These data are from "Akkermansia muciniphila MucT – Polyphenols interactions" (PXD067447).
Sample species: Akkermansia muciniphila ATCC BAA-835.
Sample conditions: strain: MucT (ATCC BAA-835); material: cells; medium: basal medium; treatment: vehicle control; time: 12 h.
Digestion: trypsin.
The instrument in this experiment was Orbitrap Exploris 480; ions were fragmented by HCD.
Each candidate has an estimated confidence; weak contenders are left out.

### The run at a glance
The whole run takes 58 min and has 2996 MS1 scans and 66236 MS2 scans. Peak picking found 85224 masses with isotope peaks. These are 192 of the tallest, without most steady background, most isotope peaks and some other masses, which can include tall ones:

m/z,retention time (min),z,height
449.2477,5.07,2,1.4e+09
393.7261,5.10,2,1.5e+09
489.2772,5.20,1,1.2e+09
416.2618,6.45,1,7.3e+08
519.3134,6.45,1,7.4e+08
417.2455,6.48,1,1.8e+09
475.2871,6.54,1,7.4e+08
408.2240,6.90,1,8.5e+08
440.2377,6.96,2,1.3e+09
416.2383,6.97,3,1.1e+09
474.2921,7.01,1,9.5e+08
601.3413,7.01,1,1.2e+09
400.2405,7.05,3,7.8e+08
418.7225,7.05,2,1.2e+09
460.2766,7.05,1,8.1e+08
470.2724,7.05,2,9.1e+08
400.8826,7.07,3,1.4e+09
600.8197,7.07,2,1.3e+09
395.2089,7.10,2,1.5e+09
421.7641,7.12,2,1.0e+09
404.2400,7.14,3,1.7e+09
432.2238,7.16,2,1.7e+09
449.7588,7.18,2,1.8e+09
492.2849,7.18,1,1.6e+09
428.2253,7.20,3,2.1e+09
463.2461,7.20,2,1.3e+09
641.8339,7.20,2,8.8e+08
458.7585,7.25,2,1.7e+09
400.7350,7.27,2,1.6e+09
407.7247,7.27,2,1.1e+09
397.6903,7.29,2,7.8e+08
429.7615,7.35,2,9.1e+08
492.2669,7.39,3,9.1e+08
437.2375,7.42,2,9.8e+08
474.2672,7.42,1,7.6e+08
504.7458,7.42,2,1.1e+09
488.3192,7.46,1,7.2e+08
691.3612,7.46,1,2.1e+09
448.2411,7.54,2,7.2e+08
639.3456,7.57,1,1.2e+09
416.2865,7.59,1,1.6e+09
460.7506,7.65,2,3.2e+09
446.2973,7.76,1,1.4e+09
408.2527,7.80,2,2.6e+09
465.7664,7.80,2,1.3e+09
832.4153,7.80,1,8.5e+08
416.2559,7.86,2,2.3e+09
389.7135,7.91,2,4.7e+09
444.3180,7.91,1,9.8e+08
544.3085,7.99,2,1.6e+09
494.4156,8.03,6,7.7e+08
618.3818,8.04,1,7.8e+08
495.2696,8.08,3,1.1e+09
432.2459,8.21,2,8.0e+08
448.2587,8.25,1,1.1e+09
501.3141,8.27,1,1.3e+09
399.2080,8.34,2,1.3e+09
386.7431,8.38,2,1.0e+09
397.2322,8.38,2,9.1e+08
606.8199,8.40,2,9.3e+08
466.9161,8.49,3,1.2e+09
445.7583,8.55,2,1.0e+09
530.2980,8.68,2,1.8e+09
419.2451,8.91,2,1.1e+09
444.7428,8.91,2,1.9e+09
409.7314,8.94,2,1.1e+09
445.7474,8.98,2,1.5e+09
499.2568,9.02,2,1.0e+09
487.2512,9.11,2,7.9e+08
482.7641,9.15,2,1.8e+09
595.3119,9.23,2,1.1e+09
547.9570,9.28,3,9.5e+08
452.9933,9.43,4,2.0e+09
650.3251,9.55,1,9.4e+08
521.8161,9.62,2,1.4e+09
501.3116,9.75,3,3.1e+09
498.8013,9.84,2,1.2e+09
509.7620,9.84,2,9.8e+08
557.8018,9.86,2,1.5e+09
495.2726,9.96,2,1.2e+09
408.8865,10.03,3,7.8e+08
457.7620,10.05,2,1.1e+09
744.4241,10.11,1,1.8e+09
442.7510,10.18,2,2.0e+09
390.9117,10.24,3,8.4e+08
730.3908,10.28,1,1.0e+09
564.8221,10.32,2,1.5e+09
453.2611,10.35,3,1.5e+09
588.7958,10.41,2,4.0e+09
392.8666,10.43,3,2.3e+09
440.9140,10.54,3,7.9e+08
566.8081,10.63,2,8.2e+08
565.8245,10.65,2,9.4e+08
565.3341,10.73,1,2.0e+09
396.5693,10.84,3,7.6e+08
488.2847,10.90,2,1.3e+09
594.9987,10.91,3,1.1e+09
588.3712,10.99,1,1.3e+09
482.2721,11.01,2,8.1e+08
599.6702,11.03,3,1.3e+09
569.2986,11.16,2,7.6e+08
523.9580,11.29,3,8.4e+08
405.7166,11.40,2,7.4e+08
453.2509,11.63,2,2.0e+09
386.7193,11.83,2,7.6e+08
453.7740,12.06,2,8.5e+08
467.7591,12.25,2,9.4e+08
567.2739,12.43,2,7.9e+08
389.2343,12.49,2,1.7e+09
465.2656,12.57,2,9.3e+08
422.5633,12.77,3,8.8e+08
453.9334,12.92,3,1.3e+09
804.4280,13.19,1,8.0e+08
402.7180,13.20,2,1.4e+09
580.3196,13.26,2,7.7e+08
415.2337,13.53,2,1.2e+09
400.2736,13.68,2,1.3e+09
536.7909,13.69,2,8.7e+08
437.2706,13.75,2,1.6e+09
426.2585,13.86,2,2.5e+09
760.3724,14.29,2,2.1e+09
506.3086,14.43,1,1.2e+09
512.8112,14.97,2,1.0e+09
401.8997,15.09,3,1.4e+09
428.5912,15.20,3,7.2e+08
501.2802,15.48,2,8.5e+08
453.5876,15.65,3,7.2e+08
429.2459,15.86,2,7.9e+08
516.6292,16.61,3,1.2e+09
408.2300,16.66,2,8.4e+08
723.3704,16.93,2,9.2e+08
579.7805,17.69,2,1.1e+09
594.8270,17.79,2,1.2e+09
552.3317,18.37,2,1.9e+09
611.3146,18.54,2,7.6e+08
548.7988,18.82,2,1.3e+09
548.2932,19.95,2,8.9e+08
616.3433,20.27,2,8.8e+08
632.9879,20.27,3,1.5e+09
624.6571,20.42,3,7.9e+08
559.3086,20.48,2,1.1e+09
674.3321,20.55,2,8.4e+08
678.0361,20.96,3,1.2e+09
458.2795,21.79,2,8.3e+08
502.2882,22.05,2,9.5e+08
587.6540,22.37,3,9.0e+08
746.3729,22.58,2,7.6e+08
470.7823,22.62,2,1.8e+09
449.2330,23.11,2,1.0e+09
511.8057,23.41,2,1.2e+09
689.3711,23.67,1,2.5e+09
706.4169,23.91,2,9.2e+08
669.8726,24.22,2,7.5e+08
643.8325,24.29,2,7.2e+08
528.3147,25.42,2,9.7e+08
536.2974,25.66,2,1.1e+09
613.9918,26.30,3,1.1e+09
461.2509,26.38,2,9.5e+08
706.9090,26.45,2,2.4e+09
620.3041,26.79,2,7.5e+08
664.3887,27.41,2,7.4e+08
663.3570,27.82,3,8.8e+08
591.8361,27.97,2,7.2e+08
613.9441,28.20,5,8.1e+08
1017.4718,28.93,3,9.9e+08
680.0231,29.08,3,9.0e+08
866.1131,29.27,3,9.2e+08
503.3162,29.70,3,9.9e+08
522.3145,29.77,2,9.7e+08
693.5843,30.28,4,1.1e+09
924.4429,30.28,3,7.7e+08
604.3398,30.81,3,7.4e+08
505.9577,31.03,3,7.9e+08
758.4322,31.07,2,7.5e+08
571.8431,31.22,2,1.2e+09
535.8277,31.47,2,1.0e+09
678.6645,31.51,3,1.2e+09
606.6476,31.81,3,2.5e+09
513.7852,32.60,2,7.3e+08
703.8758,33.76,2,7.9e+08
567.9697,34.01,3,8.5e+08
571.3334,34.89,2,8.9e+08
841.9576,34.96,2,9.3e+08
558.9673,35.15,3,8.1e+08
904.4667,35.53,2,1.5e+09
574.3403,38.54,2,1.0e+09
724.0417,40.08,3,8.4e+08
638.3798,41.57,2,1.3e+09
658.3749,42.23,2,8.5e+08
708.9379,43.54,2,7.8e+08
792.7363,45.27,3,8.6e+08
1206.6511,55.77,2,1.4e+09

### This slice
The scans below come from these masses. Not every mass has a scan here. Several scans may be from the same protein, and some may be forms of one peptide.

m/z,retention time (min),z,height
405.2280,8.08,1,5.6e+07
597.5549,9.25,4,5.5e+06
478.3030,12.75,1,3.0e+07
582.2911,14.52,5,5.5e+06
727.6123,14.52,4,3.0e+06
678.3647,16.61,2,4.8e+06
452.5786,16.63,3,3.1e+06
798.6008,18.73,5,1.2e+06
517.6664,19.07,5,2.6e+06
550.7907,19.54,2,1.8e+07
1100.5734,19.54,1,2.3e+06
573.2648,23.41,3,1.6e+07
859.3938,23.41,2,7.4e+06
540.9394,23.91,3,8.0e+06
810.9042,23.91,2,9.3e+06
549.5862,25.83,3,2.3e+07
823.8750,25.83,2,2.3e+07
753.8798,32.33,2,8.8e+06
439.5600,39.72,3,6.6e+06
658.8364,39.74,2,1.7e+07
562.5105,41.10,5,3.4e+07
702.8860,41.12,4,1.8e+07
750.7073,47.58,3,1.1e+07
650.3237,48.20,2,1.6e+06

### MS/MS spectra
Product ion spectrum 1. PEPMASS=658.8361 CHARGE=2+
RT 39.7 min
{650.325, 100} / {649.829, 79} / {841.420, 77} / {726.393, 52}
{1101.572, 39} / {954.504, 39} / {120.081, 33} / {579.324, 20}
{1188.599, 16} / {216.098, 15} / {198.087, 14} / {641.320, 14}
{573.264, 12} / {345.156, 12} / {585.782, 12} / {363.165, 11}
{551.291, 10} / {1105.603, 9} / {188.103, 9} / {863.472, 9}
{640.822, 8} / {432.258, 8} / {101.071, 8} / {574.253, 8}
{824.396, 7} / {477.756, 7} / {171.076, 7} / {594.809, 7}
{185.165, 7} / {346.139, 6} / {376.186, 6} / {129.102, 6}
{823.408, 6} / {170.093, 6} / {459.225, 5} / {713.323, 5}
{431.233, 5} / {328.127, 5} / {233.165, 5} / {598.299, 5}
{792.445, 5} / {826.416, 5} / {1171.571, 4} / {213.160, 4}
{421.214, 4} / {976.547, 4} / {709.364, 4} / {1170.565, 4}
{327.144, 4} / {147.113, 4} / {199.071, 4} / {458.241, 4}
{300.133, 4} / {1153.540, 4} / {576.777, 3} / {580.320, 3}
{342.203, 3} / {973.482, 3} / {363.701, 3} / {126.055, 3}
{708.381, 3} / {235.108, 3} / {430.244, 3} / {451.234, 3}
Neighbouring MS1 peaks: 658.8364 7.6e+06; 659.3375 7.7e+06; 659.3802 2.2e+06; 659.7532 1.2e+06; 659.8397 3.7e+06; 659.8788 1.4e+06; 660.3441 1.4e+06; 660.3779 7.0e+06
Peak identities:
| m/z | ion |
|---|---|
| 147.113 | y(1) |
| 432.258 | y(3) |
| 579.324 | y(4) |
| 726.393 | y(5) |
| 363.701 | y(5)(2+) |
| 841.420 | y(6) |
| 421.214 | y(6)(2+) |
| 954.504 | y(7) |
| 477.756 | y(7)(2+) |
| 1101.572 | y(8) |
| 551.291 | y(8)(2+) |
| 1188.599 | y(9) |
| 594.809 | y(9)(2+) |
| 216.098 | b(2) |
| 363.165 | b(3) |
| 1170.565 | b(9) |
| 585.782 | b(9)(2+) |
| 129.102 | y(1)-18 |
| 708.381 | y(5)-18 |
| 709.364 | y(5)-17 |
| 823.408 | y(6)-18 |
| 824.396 | y(6)-17 |
| 1171.571 | y(9)-17 |
| 198.087 | b(2)-18 |
| 199.071 | b(2)-17 |
| 345.156 | b(3)-18 |
| 346.139 | b(3)-17 |
| 458.241 | b(4)-18 |
| 459.225 | b(4)-17 |
| 573.264 | b(5)-18 |
| 574.253 | b(5)-17 |
| 1153.540 | b(9)-17 |
| 576.777 | b(9)-18(2+) |
| 101.071 | a(1) |
| 188.103 | a(2) |
| 649.829 | prec-18(2+) |
| 650.325 | prec-17(2+) |
| 235.108 | int SF |
| 376.186 | int FLD |
| 120.081 | immonium F |
Best match: QSFLDFFREK, 0.99
Source protein: Alanine--tRNA ligase (alaS, B2UKT4)

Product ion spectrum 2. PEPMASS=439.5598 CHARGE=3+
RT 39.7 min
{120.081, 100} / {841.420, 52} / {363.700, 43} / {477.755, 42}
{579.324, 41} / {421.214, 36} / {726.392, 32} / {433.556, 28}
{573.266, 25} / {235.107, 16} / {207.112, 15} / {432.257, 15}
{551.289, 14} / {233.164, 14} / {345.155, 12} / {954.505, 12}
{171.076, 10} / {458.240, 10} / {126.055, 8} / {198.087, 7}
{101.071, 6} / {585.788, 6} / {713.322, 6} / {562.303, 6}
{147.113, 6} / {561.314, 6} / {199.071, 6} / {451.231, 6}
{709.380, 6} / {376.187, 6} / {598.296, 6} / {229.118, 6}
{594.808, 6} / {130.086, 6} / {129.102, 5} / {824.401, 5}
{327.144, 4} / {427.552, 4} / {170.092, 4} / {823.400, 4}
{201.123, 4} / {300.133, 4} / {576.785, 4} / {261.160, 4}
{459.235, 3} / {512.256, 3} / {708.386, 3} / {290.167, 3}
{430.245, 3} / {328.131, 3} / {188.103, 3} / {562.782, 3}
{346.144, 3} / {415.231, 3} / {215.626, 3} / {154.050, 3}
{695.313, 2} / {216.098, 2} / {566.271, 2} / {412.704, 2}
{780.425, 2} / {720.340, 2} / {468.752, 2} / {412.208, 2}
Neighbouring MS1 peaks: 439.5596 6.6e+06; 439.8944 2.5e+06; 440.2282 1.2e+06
Same neutral mass as scan 1, at another charge and at about the same time. Shared peaks include that scan's y(5), y(5)(2+), y(6), y(6)(2+), y(7), y(7)(2+), y(8)(2+) and y(9)(2+).
Peak identities:
| m/z | ion |
|---|---|
| 147.113 | y(1) |
| 432.257 | y(3) |
| 579.324 | y(4) |
| 290.167 | y(4)(2+) |
| 726.392 | y(5) |
| 363.700 | y(5)(2+) |
| 841.420 | y(6) |
| 421.214 | y(6)(2+) |
| 954.505 | y(7) |
| 477.755 | y(7)(2+) |
| 551.289 | y(8)(2+) |
| 594.808 | y(9)(2+) |
| 216.098 | b(2) |
| 585.788 | b(9)(2+) |
| 129.102 | y(1)-18 |
| 130.086 | y(1)-17 |
| 415.231 | y(3)-17 |
| 561.314 | y(4)-18 |
| 562.303 | y(4)-17 |
| 708.386 | y(5)-18 |
| 824.401 | y(6)-17 |
| 412.208 | y(6)-18(2+) |
| 412.704 | y(6)-17(2+) |
| 468.752 | y(7)-18(2+) |
| 198.087 | b(2)-18 |
| 199.071 | b(2)-17 |
| 345.155 | b(3)-18 |
| 458.240 | b(4)-18 |
| 573.266 | b(5)-18 |
| 720.340 | b(6)-18 |
| 512.256 | b(8)-18(2+) |
| 101.071 | a(1) |
| 188.103 | a(2) |
| 433.556 | prec-18(3+) |
| 201.123 | int LD-28 |
| 207.112 | int SF-28 |
| 229.118 | int LD |
| 233.164 | int FL-28 |
| 235.107 | int SF |
| 261.160 | int FL |
| 376.187 | int FLD |
| 566.271 | int DFFR |
| 120.081 | immonium F |
Best match: QSFLDFFREK, 0.99
Source protein: Alanine--tRNA ligase (alaS, B2UKT4)

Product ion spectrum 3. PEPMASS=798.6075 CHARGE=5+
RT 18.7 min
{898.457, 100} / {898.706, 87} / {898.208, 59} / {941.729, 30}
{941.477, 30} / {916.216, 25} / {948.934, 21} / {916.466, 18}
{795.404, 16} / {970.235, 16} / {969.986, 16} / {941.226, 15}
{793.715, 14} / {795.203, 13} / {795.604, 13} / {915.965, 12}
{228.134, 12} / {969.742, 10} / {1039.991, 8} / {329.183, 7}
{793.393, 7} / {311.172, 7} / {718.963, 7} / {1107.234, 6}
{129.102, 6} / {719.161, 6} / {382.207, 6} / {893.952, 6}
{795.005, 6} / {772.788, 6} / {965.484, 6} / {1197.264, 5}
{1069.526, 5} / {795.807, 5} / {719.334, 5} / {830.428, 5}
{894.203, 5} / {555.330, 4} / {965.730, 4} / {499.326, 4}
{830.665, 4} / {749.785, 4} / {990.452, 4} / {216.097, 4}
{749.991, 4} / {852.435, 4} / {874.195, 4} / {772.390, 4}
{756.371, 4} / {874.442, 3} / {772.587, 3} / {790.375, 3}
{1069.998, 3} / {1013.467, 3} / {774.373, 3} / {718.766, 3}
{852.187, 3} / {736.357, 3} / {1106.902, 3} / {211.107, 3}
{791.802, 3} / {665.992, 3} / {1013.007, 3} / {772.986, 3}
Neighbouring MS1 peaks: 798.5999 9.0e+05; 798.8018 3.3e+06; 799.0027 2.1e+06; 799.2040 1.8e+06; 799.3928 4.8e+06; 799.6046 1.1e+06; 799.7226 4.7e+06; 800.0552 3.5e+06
Peak identities:
| m/z | ion |
|---|---|
| 793.715 | y(19)(3+) |
| 1106.902 | y(27)(3+) |
| 1197.264 | y(30)(3+) |
| 228.134 | b(2) |
| 329.183 | b(3) |
| 874.442 | b(16)(2+) |
| 129.102 | y(1)-18 |
| 211.107 | b(2)-17 |
| 311.172 | b(3)-18 |
| 382.207 | b(4)-18 |
| 795.005 | prec-18(5+) |
| 795.203 | prec-17(5+) |
| 795.404 | prec-17(5+) 13C |
| 795.604 | prec-17(5+) 13C2 |
| 795.807 | prec-17(5+) 13C3 |
| 1107.234 | y(27)(3+) 13C |
Best match: INTAPSSPWKQSQGKHEQAHRQQITEEHVQAYFK, 0.60
Source protein: Uncharacterized phage-associated protein-like protein (Amuc_2017, B2UP56), if the peptide is right

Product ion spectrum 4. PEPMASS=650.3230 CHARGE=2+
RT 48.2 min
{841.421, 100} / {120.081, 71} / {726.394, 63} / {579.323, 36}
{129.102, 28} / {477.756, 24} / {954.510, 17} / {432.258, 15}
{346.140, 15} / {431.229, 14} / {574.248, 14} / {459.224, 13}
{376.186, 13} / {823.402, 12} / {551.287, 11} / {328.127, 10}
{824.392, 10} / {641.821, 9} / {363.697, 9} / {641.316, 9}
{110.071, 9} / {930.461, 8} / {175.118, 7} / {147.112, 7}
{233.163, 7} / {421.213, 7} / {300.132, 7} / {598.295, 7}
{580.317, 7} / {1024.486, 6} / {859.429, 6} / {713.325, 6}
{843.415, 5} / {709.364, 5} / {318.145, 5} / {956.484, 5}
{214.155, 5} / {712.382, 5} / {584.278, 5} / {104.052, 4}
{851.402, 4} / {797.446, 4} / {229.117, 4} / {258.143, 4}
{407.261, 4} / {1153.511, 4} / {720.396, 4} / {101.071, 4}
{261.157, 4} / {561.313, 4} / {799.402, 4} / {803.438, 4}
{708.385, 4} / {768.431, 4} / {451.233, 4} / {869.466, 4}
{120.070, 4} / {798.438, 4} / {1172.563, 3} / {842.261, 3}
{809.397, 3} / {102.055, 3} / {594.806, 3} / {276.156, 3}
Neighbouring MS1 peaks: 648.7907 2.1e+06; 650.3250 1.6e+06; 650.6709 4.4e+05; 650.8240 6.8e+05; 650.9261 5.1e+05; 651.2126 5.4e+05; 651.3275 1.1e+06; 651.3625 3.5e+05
Relative to scan 2, this peptide measures about 17.03 Da lighter. Recurring here: scan 2's y(5), y(5)(2+), y(6), y(6)(2+), y(7), y(7)(2+), y(8)(2+) and y(9)(2+).
Peak identities:
| m/z | ion |
|---|---|
| 147.112 | y(1) |
| 276.156 | y(2) |
| 432.258 | y(3) |
| 579.323 | y(4) |
| 726.394 | y(5) |
| 363.697 | y(5)(2+) |
| 841.421 | y(6) |
| 421.213 | y(6)(2+) |
| 954.510 | y(7) |
| 477.756 | y(7)(2+) |
| 551.287 | y(8)(2+) |
| 594.806 | y(9)(2+) |
| 346.140 | b(3) |
| 459.224 | b(4) |
| 574.248 | b(5) |
| 1024.486 | b(8) |
| 129.102 | y(1)-18 |
| 258.143 | y(2)-18 |
| 561.313 | y(4)-18 |
| 708.385 | y(5)-18 |
| 709.364 | y(5)-17 |
| 823.402 | y(6)-18 |
| 824.392 | y(6)-17 |
| 328.127 | b(3)-18 |
| 318.145 | a(3) |
| 431.229 | a(4) |
| 641.316 | prec-18(2+) |
| 229.117 | int LD |
| 233.163 | int FL-28 |
| 261.157 | int FL |
| 376.186 | int FLD |
| 101.071 | immonium Q |
| 102.055 | immonium E |
| 120.081 | immonium F |
| 641.821 | prec-18(2+) 13C |
Best match: (pyro)-QSFLDFFREK, 0.99
Source protein: Alanine--tRNA ligase (alaS, B2UKT4)

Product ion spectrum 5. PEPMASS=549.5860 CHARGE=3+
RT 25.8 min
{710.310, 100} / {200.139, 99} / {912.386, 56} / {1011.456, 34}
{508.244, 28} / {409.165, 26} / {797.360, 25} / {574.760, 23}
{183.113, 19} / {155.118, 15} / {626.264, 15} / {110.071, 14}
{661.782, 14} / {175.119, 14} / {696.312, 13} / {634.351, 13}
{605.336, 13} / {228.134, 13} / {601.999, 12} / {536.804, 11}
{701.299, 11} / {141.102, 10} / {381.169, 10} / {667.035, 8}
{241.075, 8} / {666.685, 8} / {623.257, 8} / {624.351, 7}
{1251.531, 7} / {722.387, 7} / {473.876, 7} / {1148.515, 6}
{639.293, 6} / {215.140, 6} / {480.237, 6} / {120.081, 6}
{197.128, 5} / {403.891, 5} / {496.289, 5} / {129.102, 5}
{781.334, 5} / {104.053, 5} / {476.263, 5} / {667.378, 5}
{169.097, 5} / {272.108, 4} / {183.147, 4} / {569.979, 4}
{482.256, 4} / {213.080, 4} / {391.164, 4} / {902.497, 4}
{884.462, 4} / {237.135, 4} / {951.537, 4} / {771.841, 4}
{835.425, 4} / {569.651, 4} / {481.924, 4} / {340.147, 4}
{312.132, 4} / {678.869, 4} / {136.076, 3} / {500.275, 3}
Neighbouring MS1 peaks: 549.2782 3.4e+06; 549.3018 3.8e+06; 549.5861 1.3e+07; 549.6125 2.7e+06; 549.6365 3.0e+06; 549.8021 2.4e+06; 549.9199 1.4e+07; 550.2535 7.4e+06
Peak identities:
| m/z | ion |
|---|---|
| 175.119 | y(1) |
| 639.293 | y(5) |
| 696.312 | y(6) |
| 797.360 | y(7) |
| 912.386 | y(8) |
| 1011.456 | y(9) |
| 1148.515 | y(10) |
| 574.760 | y(10)(2+) |
| 1251.531 | y(11) |
| 626.264 | y(11)(2+) |
| 661.782 | y(12)(2+) |
| 710.310 | y(13)(2+) |
| 473.876 | y(13)(3+) |
| 228.134 | b(2) |
| 340.147 | y(6)-17(2+) |
| 701.299 | y(13)-18(2+) |
| 200.139 | a(2) |
| 141.102 | int PA-28 |
| 169.097 | int PA |
| 213.080 | int CH-28 |
| 237.135 | int HV |
| 241.075 | int CH |
| 272.108 | int PAC |
| 409.165 | int PACH |
| 623.257 | int PACHVD |
| 104.053 | immonium M |
| 110.071 | immonium H |
| 120.081 | immonium F |
Best match: NLPACHVDTGMGFER, 0.99
Source protein: Alanine--tRNA ligase (alaS, B2UKT4)

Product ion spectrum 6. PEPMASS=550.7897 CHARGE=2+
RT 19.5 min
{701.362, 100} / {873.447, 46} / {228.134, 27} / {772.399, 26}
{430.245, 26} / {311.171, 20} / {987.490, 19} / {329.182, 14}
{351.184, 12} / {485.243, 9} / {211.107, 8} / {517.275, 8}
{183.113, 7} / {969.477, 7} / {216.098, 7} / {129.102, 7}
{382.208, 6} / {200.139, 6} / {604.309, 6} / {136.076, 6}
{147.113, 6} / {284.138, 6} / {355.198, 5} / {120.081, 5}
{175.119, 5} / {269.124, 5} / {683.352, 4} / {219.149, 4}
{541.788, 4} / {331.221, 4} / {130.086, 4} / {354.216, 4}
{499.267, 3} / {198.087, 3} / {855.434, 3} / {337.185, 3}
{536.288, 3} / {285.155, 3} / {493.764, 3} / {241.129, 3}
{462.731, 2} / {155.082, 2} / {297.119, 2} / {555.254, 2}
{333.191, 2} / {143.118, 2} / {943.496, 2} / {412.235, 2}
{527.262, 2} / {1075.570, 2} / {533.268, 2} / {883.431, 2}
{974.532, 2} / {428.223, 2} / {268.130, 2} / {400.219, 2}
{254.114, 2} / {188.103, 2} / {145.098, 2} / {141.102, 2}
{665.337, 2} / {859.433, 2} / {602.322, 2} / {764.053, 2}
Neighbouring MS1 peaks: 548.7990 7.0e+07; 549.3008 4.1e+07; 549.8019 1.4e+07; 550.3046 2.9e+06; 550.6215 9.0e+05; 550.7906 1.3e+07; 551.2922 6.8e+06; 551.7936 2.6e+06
Peak identities:
| m/z | ion |
|---|---|
| 147.113 | y(1) |
| 333.191 | y(2) |
| 430.245 | y(3) |
| 517.275 | y(4) |
| 604.309 | y(5) |
| 701.362 | y(6) |
| 351.184 | y(6)(2+) |
| 772.399 | y(7) |
| 873.447 | y(8) |
| 987.490 | y(9) |
| 228.134 | b(2) |
| 329.182 | b(3) |
| 400.219 | b(4) |
| 129.102 | y(1)-18 |
| 130.086 | y(1)-17 |
| 412.235 | y(3)-18 |
| 499.267 | y(4)-18 |
| 683.352 | y(6)-18 |
| 855.434 | y(8)-18 |
| 428.223 | y(8)-18(2+) |
| 969.477 | y(9)-18 |
| 485.243 | y(9)-18(2+) |
| 211.107 | b(2)-17 |
| 311.171 | b(3)-18 |
| 382.208 | b(4)-18 |
| 200.139 | a(2) |
| 541.788 | prec-18(2+) |
| 188.103 | int NT-28 |
| 198.087 | int NT-18 |
| 216.098 | int NT |
| 284.138 | int PW |
| 555.254 | int PSSPW |
Best match: INTAPSSPWK, 0.99
Source protein: Uncharacterized phage-associated protein-like protein (Amuc_2017, B2UP56)

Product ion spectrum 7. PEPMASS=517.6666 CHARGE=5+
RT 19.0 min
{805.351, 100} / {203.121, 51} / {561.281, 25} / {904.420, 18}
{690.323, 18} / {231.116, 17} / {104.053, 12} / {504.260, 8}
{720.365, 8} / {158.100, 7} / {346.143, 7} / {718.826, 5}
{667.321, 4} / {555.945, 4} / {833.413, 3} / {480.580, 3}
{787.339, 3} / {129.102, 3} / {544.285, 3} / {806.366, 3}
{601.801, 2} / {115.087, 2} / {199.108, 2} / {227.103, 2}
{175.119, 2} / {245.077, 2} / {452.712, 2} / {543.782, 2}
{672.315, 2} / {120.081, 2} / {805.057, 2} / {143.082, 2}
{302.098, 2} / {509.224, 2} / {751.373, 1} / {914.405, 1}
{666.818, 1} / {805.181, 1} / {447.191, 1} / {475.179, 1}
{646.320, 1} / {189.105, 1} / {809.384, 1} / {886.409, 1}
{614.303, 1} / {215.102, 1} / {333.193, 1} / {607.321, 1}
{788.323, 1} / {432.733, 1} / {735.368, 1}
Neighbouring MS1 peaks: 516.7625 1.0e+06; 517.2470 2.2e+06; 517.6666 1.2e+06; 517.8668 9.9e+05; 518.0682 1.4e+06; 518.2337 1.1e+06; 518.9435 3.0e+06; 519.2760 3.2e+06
Peak identities: nothing assigned
Best match: no peptide assigned

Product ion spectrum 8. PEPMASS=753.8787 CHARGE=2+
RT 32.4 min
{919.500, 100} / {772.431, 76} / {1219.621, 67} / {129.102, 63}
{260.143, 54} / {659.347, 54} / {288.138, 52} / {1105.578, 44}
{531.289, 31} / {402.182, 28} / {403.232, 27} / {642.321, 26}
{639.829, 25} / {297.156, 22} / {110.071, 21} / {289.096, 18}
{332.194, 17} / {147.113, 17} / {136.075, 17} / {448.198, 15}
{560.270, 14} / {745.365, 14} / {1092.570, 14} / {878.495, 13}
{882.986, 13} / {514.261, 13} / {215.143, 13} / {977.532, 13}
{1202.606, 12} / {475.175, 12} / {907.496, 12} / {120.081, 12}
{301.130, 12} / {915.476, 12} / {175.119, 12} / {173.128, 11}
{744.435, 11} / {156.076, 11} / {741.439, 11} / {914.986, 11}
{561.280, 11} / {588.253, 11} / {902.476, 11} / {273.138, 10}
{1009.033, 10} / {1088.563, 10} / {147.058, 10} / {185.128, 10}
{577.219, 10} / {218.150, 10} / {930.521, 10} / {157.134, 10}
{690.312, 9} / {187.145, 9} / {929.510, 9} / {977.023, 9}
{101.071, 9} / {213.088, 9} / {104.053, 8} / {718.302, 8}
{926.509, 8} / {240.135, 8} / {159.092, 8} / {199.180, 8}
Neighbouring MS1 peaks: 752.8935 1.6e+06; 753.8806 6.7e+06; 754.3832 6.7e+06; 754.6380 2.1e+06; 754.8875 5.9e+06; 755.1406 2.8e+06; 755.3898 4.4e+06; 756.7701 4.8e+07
Peak identities:
| m/z | ion |
|---|---|
| 147.113 | y(1) |
| 218.150 | y(2) |
| 332.194 | y(3) |
| 403.232 | y(4) |
| 531.289 | y(5) |
| 659.347 | y(6) |
| 772.431 | y(7) |
| 919.500 | y(8) |
| 1105.578 | y(9) |
| 1219.621 | y(10) |
| 288.138 | b(2) |
| 402.182 | b(3) |
| 129.102 | y(1)-18 |
| 514.261 | y(5)-17 |
| 642.321 | y(6)-17 |
| 902.476 | y(8)-17 |
| 1202.606 | y(10)-17 |
| 718.302 | b(5)-17 |
| 260.143 | a(2) |
| 745.365 | prec-17(2+) |
| 289.096 | int C(pam)N |
| 301.130 | int NW |
| 448.198 | int NWF |
| 475.175 | int C(pam)NW |
| 561.280 | int NWFI |
| 101.071 | immonium Q |
| 120.081 | immonium F |
| 159.092 | immonium W |
Best match: LC(pam)NWFIQQANAK, 0.70
Source protein: Uncharacterized phage-associated protein-like protein (Amuc_2017, B2UP56), if the peptide is right

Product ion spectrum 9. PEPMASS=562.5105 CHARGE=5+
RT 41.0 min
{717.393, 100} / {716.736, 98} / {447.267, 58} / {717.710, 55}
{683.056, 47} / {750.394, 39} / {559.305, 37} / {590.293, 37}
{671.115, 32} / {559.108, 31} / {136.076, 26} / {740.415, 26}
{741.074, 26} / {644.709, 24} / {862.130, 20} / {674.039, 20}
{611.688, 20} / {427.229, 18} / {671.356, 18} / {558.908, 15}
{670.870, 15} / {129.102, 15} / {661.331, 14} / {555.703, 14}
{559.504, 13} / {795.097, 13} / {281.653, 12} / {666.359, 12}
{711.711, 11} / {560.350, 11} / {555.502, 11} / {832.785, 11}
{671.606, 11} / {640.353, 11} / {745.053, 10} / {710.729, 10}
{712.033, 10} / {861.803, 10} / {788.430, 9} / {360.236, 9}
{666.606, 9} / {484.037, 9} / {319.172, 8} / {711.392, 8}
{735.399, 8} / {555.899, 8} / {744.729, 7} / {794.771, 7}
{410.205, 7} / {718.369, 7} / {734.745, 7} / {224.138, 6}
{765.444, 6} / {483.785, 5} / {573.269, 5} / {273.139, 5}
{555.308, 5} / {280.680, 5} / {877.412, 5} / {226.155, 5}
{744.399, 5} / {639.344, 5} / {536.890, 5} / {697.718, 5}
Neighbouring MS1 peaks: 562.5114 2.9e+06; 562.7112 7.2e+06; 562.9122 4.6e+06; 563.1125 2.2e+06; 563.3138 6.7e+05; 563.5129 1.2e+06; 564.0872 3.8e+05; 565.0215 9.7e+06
Peak identities:
| m/z | ion |
|---|---|
| 360.236 | y(3) |
| 447.267 | y(4) |
| 224.138 | y(4)(2+) |
| 560.350 | y(5) |
| 280.680 | y(5)(2+) |
| 765.444 | y(13)(2+) |
| 611.688 | y(15)(3+) |
| 644.709 | y(16)(3+) |
| 683.056 | y(17)(3+) |
| 716.736 | y(18)(3+) |
| 740.415 | y(19)(3+) |
| 794.771 | y(20)(3+) |
| 832.785 | y(21)(3+) |
| 861.803 | y(22)(3+) |
| 536.890 | y(23)(5+) |
| 226.155 | b(2) |
| 427.229 | b(4) |
| 590.293 | b(5) |
| 661.331 | b(6) |
| 877.412 | b(8) |
| 750.394 | b(19)(3+) |
| 129.102 | y(1)-18 |
| 410.205 | b(4)-17 |
| 573.269 | b(5)-17 |
| 558.908 | prec-18(5+) |
| 559.108 | prec-17(5+) |
| 136.076 | immonium Y |
| 559.305 | prec-17(5+) 13C |
| 559.504 | prec-17(5+) 13C2 |
Best match: KPSNYATDVFRPLFDRLEVLSGRK, 0.99
Source protein: Alanine--tRNA ligase (alaS, B2UKT4)

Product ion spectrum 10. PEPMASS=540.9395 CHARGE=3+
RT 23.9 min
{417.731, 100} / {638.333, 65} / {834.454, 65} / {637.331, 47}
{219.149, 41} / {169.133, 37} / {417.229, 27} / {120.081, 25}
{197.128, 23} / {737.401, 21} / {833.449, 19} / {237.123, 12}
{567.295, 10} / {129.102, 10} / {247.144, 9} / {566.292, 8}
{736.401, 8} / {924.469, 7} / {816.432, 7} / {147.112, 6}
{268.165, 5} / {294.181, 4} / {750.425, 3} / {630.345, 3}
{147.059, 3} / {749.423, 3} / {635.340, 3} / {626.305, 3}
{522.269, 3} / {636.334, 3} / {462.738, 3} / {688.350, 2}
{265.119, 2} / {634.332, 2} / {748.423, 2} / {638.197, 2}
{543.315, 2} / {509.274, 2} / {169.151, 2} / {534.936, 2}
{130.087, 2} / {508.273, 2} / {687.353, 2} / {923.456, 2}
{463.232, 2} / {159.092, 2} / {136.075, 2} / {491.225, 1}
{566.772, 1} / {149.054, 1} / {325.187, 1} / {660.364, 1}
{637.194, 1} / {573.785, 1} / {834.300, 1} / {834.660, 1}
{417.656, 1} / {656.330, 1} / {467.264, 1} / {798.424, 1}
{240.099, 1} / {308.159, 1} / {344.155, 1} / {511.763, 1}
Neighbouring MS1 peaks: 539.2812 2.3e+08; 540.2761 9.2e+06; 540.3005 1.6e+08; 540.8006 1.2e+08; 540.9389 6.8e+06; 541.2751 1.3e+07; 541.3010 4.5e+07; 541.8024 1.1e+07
Peak identities:
| m/z | ion |
|---|---|
| 147.112 | y(1) |
| 294.181 | y(2) |
| 656.330 | y(5) |
| 626.305 | y(10)(2+) |
| 129.102 | y(1)-18 |
| 130.087 | y(1)-17 |
| 566.772 | y(9)-18(2+) |
| 240.099 | b(2)-17 |
| 573.785 | b(10)-18(2+) |
| 534.936 | prec-18(3+) |
| 120.081 | immonium F |
| 136.075 | immonium Y |
Best match: QQITEEHVQAYFK, 0.90
Source protein: Uncharacterized phage-associated protein-like protein (Amuc_2017, B2UP56)
Probable second peptide in the scan: FVPVAGGSAFK/2 at m/z 540.30, with b(2) 247.144, y(5) 509.274, y(6) 566.292, y(7) 637.331, y(8) 736.401, y(9) 833.449

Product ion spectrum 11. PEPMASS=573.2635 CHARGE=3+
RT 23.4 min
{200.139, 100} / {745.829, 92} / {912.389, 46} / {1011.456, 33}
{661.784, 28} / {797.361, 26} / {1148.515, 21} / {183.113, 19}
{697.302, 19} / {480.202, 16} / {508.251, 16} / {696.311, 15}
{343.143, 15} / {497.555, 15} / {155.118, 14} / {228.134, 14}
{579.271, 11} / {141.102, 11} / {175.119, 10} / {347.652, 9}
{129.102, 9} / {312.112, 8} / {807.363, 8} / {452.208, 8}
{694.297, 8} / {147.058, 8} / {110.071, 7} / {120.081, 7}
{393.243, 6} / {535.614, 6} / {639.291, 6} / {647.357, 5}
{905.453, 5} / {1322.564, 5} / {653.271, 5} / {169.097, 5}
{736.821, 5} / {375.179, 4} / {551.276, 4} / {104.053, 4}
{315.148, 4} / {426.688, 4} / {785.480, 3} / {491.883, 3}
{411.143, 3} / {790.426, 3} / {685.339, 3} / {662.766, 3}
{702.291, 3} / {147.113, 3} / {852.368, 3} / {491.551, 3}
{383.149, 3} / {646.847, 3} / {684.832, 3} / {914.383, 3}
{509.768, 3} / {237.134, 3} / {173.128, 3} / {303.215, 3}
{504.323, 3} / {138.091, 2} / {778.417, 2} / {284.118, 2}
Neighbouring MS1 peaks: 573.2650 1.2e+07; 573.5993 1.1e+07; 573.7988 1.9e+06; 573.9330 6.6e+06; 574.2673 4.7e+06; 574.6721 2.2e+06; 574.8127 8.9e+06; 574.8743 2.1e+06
Against scan 5, this peptide measures about 71.03 Da heavier. Recurring here: that scan's b(2), y(1), y(5), y(6), y(7), y(8), y(9) and y(10). Shifted by that mass, divided by the ion's charge: scan 5's y(11) to 1322.564, y(11)(2+) to 661.784, y(12)(2+) to 697.302, y(13)(2+) to 745.829, y(13)(3+) to 497.555.
Peak identities:
| m/z | ion |
|---|---|
| 175.119 | y(1) |
| 508.251 | y(4) |
| 639.291 | y(5) |
| 696.311 | y(6) |
| 797.361 | y(7) |
| 912.389 | y(8) |
| 1011.456 | y(9) |
| 1148.515 | y(10) |
| 1322.564 | y(11) |
| 661.784 | y(11)(2+) |
| 697.302 | y(12)(2+) |
| 745.829 | y(13)(2+) |
| 497.555 | y(13)(3+) |
| 228.134 | b(2) |
| 653.271 | y(11)-17(2+) |
| 736.821 | y(13)-18(2+) |
| 452.208 | b(8)-18(2+) |
| 200.139 | a(2) |
| 141.102 | int PA-28 |
| 169.097 | int PA |
| 237.134 | int HV |
| 284.118 | int C(pam)H-28 |
| 312.112 | int C(pam)H |
| 343.143 | int PAC(pam) |
| 383.149 | int AC(pam)H |
| 480.202 | int PAC(pam)H |
| 579.271 | int PAC(pam)HV |
| 694.297 | int PAC(pam)HVD |
| 104.053 | immonium M |
| 110.071 | immonium H |
| 120.081 | immonium F |
Best match: NLPAC(pam)HVDTGMGFER, 0.90
Source protein: Alanine--tRNA ligase (alaS, B2UKT4)

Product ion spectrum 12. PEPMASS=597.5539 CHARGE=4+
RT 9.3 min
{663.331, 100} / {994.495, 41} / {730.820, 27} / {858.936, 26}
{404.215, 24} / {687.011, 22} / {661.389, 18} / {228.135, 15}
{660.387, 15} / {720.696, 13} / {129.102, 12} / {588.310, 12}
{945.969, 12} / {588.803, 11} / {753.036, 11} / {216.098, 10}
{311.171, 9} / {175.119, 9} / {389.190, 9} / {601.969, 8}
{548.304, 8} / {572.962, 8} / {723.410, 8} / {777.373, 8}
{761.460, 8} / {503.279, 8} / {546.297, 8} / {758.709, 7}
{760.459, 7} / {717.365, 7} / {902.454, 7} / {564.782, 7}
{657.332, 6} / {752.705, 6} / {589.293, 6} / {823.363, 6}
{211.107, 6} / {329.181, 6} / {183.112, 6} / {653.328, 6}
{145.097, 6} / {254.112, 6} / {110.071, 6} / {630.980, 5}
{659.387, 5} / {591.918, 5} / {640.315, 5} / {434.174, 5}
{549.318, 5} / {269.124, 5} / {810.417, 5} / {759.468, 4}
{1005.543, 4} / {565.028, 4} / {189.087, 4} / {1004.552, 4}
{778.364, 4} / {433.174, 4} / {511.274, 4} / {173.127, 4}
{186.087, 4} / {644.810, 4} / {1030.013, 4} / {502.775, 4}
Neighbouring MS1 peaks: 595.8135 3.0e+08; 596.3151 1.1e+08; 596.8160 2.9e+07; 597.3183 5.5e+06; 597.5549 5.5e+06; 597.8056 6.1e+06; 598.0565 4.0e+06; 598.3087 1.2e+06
Compared with scan 6, this peptide measures about 1286.62 Da heavier. Recurring here: scan 6's b(2) and b(3). Shifted by that mass, divided by the ion's charge: scan 6's y(6)(2+) to 994.495 (y(17)(2+) here).
Peak identities:
| m/z | ion |
|---|---|
| 175.119 | y(1) |
| 511.274 | y(4) |
| 640.315 | y(5) |
| 777.373 | y(6) |
| 389.190 | y(6)(2+) |
| 589.293 | y(10)(2+) |
| 653.328 | y(11)(2+) |
| 717.365 | y(12)(2+) |
| 810.417 | y(13)(2+) |
| 858.936 | y(14)(2+) |
| 572.962 | y(14)(3+) |
| 902.454 | y(15)(2+) |
| 601.969 | y(15)(3+) |
| 945.969 | y(16)(2+) |
| 630.980 | y(16)(3+) |
| 994.495 | y(17)(2+) |
| 663.331 | y(17)(3+) |
| 1030.013 | y(18)(2+) |
| 687.011 | y(18)(3+) |
| 720.696 | y(19)(3+) |
| 758.709 | y(20)(3+) |
| 228.135 | b(2) |
| 329.181 | b(3) |
| 644.810 | y(11)-17(2+) |
| 211.107 | b(2)-17 |
| 311.171 | b(3)-18 |
| 186.087 | int QG |
| 216.098 | int NT |
| 110.071 | immonium H |
Best match: INTAPSSPWKQSQGKHEQAHR, 0.99
Source protein: Uncharacterized phage-associated protein-like protein (Amuc_2017, B2UP56)

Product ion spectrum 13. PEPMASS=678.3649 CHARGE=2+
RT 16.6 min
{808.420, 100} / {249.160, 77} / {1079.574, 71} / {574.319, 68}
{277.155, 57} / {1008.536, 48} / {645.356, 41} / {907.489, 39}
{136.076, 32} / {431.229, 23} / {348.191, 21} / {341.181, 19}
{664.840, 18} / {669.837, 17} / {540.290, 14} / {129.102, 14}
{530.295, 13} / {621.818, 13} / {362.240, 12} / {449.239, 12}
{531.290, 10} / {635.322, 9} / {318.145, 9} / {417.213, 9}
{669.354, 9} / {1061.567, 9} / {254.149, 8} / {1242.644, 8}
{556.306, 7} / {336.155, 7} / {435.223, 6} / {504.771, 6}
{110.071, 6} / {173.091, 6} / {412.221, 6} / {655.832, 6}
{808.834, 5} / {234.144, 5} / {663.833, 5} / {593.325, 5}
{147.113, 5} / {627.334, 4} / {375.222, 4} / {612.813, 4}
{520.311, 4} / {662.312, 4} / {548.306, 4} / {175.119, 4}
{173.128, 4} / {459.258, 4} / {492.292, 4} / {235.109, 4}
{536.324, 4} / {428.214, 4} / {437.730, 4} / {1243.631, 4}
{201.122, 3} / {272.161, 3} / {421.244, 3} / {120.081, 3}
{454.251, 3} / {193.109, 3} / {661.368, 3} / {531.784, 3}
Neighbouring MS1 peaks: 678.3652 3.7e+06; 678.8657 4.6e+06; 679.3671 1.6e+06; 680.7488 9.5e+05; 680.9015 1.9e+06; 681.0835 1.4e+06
Peak identities:
| m/z | ion |
|---|---|
| 147.113 | y(1) |
| 234.144 | y(2) |
| 362.240 | y(3) |
| 574.319 | y(5) |
| 645.356 | y(6) |
| 808.420 | y(7) |
| 907.489 | y(8) |
| 454.251 | y(8)(2+) |
| 1008.536 | y(9) |
| 504.771 | y(9)(2+) |
| 1079.574 | y(10) |
| 540.290 | y(10)(2+) |
| 1242.644 | y(11) |
| 621.818 | y(11)(2+) |
| 277.155 | b(2) |
| 348.191 | b(3) |
| 449.239 | b(4) |
| 548.306 | b(5) |
| 129.102 | y(1)-18 |
| 459.258 | y(4)-18 |
| 556.306 | y(5)-18 |
| 1061.567 | y(10)-18 |
| 531.290 | y(10)-18(2+) |
| 612.813 | y(11)-18(2+) |
| 431.229 | b(4)-18 |
| 530.295 | b(5)-18 |
| 249.160 | a(2) |
| 421.244 | a(4) |
| 520.311 | a(5) |
| 669.354 | prec-18(2+) |
| 173.091 | int AT |
| 173.128 | int TV-28 |
| 201.122 | int TV |
| 235.109 | int YA |
| 254.149 | int ATV-18 |
| 272.161 | int ATV |
| 318.145 | int YAT-18 |
| 336.155 | int YAT |
| 341.181 | int PDK |
| 412.221 | int APDK |
| 428.214 | int PDKS |
| 435.223 | int YATV |
| 136.076 | immonium Y |
Best match: LYATVYAPDKSK, 0.99
Source protein: Alanine--tRNA ligase (alaS, B2UKT4)

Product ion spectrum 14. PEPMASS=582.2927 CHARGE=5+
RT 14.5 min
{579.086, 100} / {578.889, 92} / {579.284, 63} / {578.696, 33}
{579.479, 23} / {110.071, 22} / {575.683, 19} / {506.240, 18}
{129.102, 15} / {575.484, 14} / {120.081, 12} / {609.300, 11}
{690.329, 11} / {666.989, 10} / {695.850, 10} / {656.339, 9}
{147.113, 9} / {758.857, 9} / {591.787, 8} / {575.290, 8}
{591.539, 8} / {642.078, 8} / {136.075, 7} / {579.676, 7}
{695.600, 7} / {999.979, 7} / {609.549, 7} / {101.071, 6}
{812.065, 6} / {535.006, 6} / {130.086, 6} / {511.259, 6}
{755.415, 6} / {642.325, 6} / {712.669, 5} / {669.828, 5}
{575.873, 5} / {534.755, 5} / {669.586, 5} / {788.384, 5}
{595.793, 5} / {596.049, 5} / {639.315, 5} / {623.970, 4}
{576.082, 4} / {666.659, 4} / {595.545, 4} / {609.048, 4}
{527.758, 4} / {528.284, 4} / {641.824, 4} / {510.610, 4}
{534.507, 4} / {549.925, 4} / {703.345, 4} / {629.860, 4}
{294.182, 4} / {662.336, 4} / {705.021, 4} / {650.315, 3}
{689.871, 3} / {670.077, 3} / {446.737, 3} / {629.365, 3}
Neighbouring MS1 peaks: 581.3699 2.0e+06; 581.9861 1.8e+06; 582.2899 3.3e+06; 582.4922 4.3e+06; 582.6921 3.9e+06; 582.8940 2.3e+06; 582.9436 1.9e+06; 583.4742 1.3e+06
Against scan 10, the neutral mass is about 1286.63 Da heavier. Recurring here: scan 10's y(1), y(2) and y(5).
Peak identities:
| m/z | ion |
|---|---|
| 147.113 | y(1) |
| 294.182 | y(2) |
| 528.284 | y(4) |
| 656.339 | y(5) |
| 755.415 | y(6) |
| 446.737 | y(7)(2+) |
| 511.259 | y(8)(2+) |
| 662.336 | y(16)(3+) |
| 705.021 | y(17)(3+) |
| 129.102 | y(1)-18 |
| 130.086 | y(1)-17 |
| 639.315 | y(5)-17 |
| 999.979 | b(17)-17(2+) |
| 101.071 | a(1) |
| 578.696 | prec-18(5+) |
| 578.889 | prec-17(5+) |
| 110.071 | immonium H |
| 120.081 | immonium F |
| 136.075 | immonium Y |
| 579.086 | prec-17(5+) 13C |
| 579.284 | prec-17(5+) 13C2 |
Best match: QSQGKHEQAHRQQITEEHVQAYFK, 0.90
Source protein: Uncharacterized phage-associated protein-like protein (Amuc_2017, B2UP56)

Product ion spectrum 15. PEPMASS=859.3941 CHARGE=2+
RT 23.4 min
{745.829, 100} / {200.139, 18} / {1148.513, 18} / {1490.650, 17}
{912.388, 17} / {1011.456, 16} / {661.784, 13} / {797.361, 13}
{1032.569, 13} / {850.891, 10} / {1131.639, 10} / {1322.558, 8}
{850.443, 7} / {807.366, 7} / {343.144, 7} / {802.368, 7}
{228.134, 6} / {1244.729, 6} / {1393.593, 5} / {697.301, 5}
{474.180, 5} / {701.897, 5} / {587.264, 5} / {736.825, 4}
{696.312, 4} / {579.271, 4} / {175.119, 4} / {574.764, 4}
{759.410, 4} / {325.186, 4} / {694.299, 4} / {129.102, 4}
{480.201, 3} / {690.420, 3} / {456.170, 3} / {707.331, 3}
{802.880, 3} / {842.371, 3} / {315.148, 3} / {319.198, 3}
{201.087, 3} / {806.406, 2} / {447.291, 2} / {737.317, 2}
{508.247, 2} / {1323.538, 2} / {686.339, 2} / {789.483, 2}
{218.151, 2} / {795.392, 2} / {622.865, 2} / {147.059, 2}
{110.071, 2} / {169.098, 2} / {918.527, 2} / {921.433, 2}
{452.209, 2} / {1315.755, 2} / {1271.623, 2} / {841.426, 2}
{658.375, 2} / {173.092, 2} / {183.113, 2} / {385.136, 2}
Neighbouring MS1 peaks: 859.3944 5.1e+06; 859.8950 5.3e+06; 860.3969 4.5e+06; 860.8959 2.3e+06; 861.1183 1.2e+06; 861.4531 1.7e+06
Same neutral mass as scan 11, at another charge and at about the same time. Shared peaks include that scan's y(7), y(8), y(9), y(10), y(11), y(11)(2+), y(12)(2+) and y(13)(2+).
Peak identities:
| m/z | ion |
|---|---|
| 175.119 | y(1) |
| 508.247 | y(4) |
| 696.312 | y(6) |
| 797.361 | y(7) |
| 912.388 | y(8) |
| 1011.456 | y(9) |
| 1148.513 | y(10) |
| 574.764 | y(10)(2+) |
| 1322.558 | y(11) |
| 661.784 | y(11)(2+) |
| 1393.593 | y(12) |
| 697.301 | y(12)(2+) |
| 1490.650 | y(13) |
| 745.829 | y(13)(2+) |
| 802.368 | y(14)(2+) |
| 228.134 | b(2) |
| 325.186 | b(3) |
| 707.331 | b(6) |
| 736.825 | y(13)-18(2+) |
| 737.317 | y(13)-17(2+) |
| 452.209 | b(8)-18(2+) |
| 200.139 | a(2) |
| 169.098 | int PA |
| 343.144 | int PAC(pam) |
| 480.201 | int PAC(pam)H |
| 579.271 | int PAC(pam)HV |
| 694.299 | int PAC(pam)HVD |
| 110.071 | immonium H |
Best match: NLPAC(pam)HVDTGMGFER, 0.90
Source protein: Alanine--tRNA ligase (alaS, B2UKT4)

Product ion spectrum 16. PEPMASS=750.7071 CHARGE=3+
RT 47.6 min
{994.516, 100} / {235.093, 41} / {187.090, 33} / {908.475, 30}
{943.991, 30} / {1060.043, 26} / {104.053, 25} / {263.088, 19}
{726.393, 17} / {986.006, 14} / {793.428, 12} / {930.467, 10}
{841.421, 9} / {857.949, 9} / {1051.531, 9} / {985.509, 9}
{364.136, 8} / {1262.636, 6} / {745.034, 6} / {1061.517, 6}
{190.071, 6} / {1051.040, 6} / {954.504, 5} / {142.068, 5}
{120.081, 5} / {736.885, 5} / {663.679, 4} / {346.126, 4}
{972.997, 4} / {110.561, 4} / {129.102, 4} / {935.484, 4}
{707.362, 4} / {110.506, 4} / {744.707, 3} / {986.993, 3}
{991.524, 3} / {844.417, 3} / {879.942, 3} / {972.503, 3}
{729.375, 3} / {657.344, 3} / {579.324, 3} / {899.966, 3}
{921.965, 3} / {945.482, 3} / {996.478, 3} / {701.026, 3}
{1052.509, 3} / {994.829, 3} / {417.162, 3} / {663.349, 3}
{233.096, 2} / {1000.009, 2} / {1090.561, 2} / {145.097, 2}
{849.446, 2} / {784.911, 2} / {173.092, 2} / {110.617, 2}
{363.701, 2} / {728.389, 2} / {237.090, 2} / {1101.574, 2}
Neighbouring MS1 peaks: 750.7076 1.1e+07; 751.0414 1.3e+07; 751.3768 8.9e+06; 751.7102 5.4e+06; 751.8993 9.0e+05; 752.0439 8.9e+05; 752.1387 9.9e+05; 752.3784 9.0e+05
Against scan 1, this peptide measures about 933.44 Da heavier. Shared peaks include scan 1's y(4), y(5), y(5)(2+), y(6), y(7) and y(8). Shifted by that mass, divided by the ion's charge: that scan's b(9)(2+) to 1052.509 (b(17)(2+) here).
Peak identities:
| m/z | ion |
|---|---|
| 579.324 | y(4) |
| 726.393 | y(5) |
| 363.701 | y(5)(2+) |
| 841.421 | y(6) |
| 954.504 | y(7) |
| 1101.574 | y(8) |
| 736.885 | y(11)(2+) |
| 793.428 | y(12)(2+) |
| 857.949 | y(13)(2+) |
| 908.475 | y(14)(2+) |
| 943.991 | y(15)(2+) |
| 994.516 | y(16)(2+) |
| 663.349 | y(16)(3+) |
| 1060.043 | y(17)(2+) |
| 263.088 | b(2) |
| 364.136 | b(3) |
| 1052.509 | b(17)(2+) |
| 129.102 | y(1)-18 |
| 784.911 | y(12)-17(2+) |
| 899.966 | y(14)-17(2+) |
| 935.484 | y(15)-17(2+) |
| 985.509 | y(16)-18(2+) |
| 986.006 | y(16)-17(2+) |
| 1051.040 | y(17)-18(2+) |
| 1051.531 | y(17)-17(2+) |
| 346.126 | b(3)-18 |
| 417.162 | b(4)-18 |
| 235.093 | a(2) |
| 744.707 | prec-18(3+) |
| 745.034 | prec-17(3+) |
| 145.097 | int TA-28 |
| 173.092 | int TA |
| 233.096 | int MT |
| 104.053 | immonium M |
| 120.081 | immonium F |
| 663.679 | y(16)(3+) 13C |
Best match: MMTATEIRQSFLDFFREK, 0.99
Source protein: Alanine--tRNA ligase (alaS, B2UKT4)

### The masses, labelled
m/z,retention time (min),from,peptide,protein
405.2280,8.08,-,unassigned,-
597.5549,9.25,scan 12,INTAPSSPWKQSQGKHEQAHR,Uncharacterized phage-associated protein-like protein (B2UP56)
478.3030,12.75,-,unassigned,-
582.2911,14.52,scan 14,QSQGKHEQAHRQQITEEHVQAYFK,Uncharacterized phage-associated protein-like protein (B2UP56)
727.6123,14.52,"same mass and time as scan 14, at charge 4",QSQGKHEQAHRQQITEEHVQAYFK,Uncharacterized phage-associated protein-like protein (B2UP56)
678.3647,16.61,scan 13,LYATVYAPDKSK,alaS
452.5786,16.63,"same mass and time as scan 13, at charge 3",LYATVYAPDKSK,alaS
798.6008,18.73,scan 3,INTAPSSPWKQSQGKHEQAHRQQITEEHVQAYFK (uncertain),"Uncharacterized phage-associated protein-like protein (B2UP56), if the peptide is right"
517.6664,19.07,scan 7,unassigned,-
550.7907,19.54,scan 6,INTAPSSPWK,Uncharacterized phage-associated protein-like protein (B2UP56)
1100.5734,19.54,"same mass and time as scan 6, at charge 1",INTAPSSPWK,Uncharacterized phage-associated protein-like protein (B2UP56)
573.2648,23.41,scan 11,NLPAC(pam)HVDTGMGFER,alaS
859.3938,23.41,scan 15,NLPAC(pam)HVDTGMGFER,alaS
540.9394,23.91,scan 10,QQITEEHVQAYFK,Uncharacterized phage-associated protein-like protein (B2UP56)
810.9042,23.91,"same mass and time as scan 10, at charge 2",QQITEEHVQAYFK,Uncharacterized phage-associated protein-like protein (B2UP56)
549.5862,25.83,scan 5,NLPACHVDTGMGFER,alaS
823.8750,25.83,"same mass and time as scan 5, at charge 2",NLPACHVDTGMGFER,alaS
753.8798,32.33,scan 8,LC(pam)NWFIQQANAK (uncertain),"Uncharacterized phage-associated protein-like protein (B2UP56), if the peptide is right"
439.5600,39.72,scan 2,QSFLDFFREK,alaS
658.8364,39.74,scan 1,QSFLDFFREK,alaS
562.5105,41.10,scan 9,KPSNYATDVFRPLFDRLEVLSGRK,alaS
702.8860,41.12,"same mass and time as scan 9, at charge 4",KPSNYATDVFRPLFDRLEVLSGRK,alaS
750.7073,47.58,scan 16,MMTATEIRQSFLDFFREK,alaS
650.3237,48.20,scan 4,(pyro)-QSFLDFFREK,alaS

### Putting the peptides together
- Scans 1, 2, 4, 5, 9, 11, 13, 15 and 16: 5 peptides of Alanine--tRNA ligase (alaS, B2UKT4). These scans cover residues 1-18, 126-137, 233-247 and 264-287 of its 942 residues.
- Scans 6, 10, 12 and 14: 4 peptides of Uncharacterized phage-associated protein-like protein (Amuc_2017, B2UP56). These scans cover residues 124-157 of its 161 residues. Scans 3 and 8 may belong here too.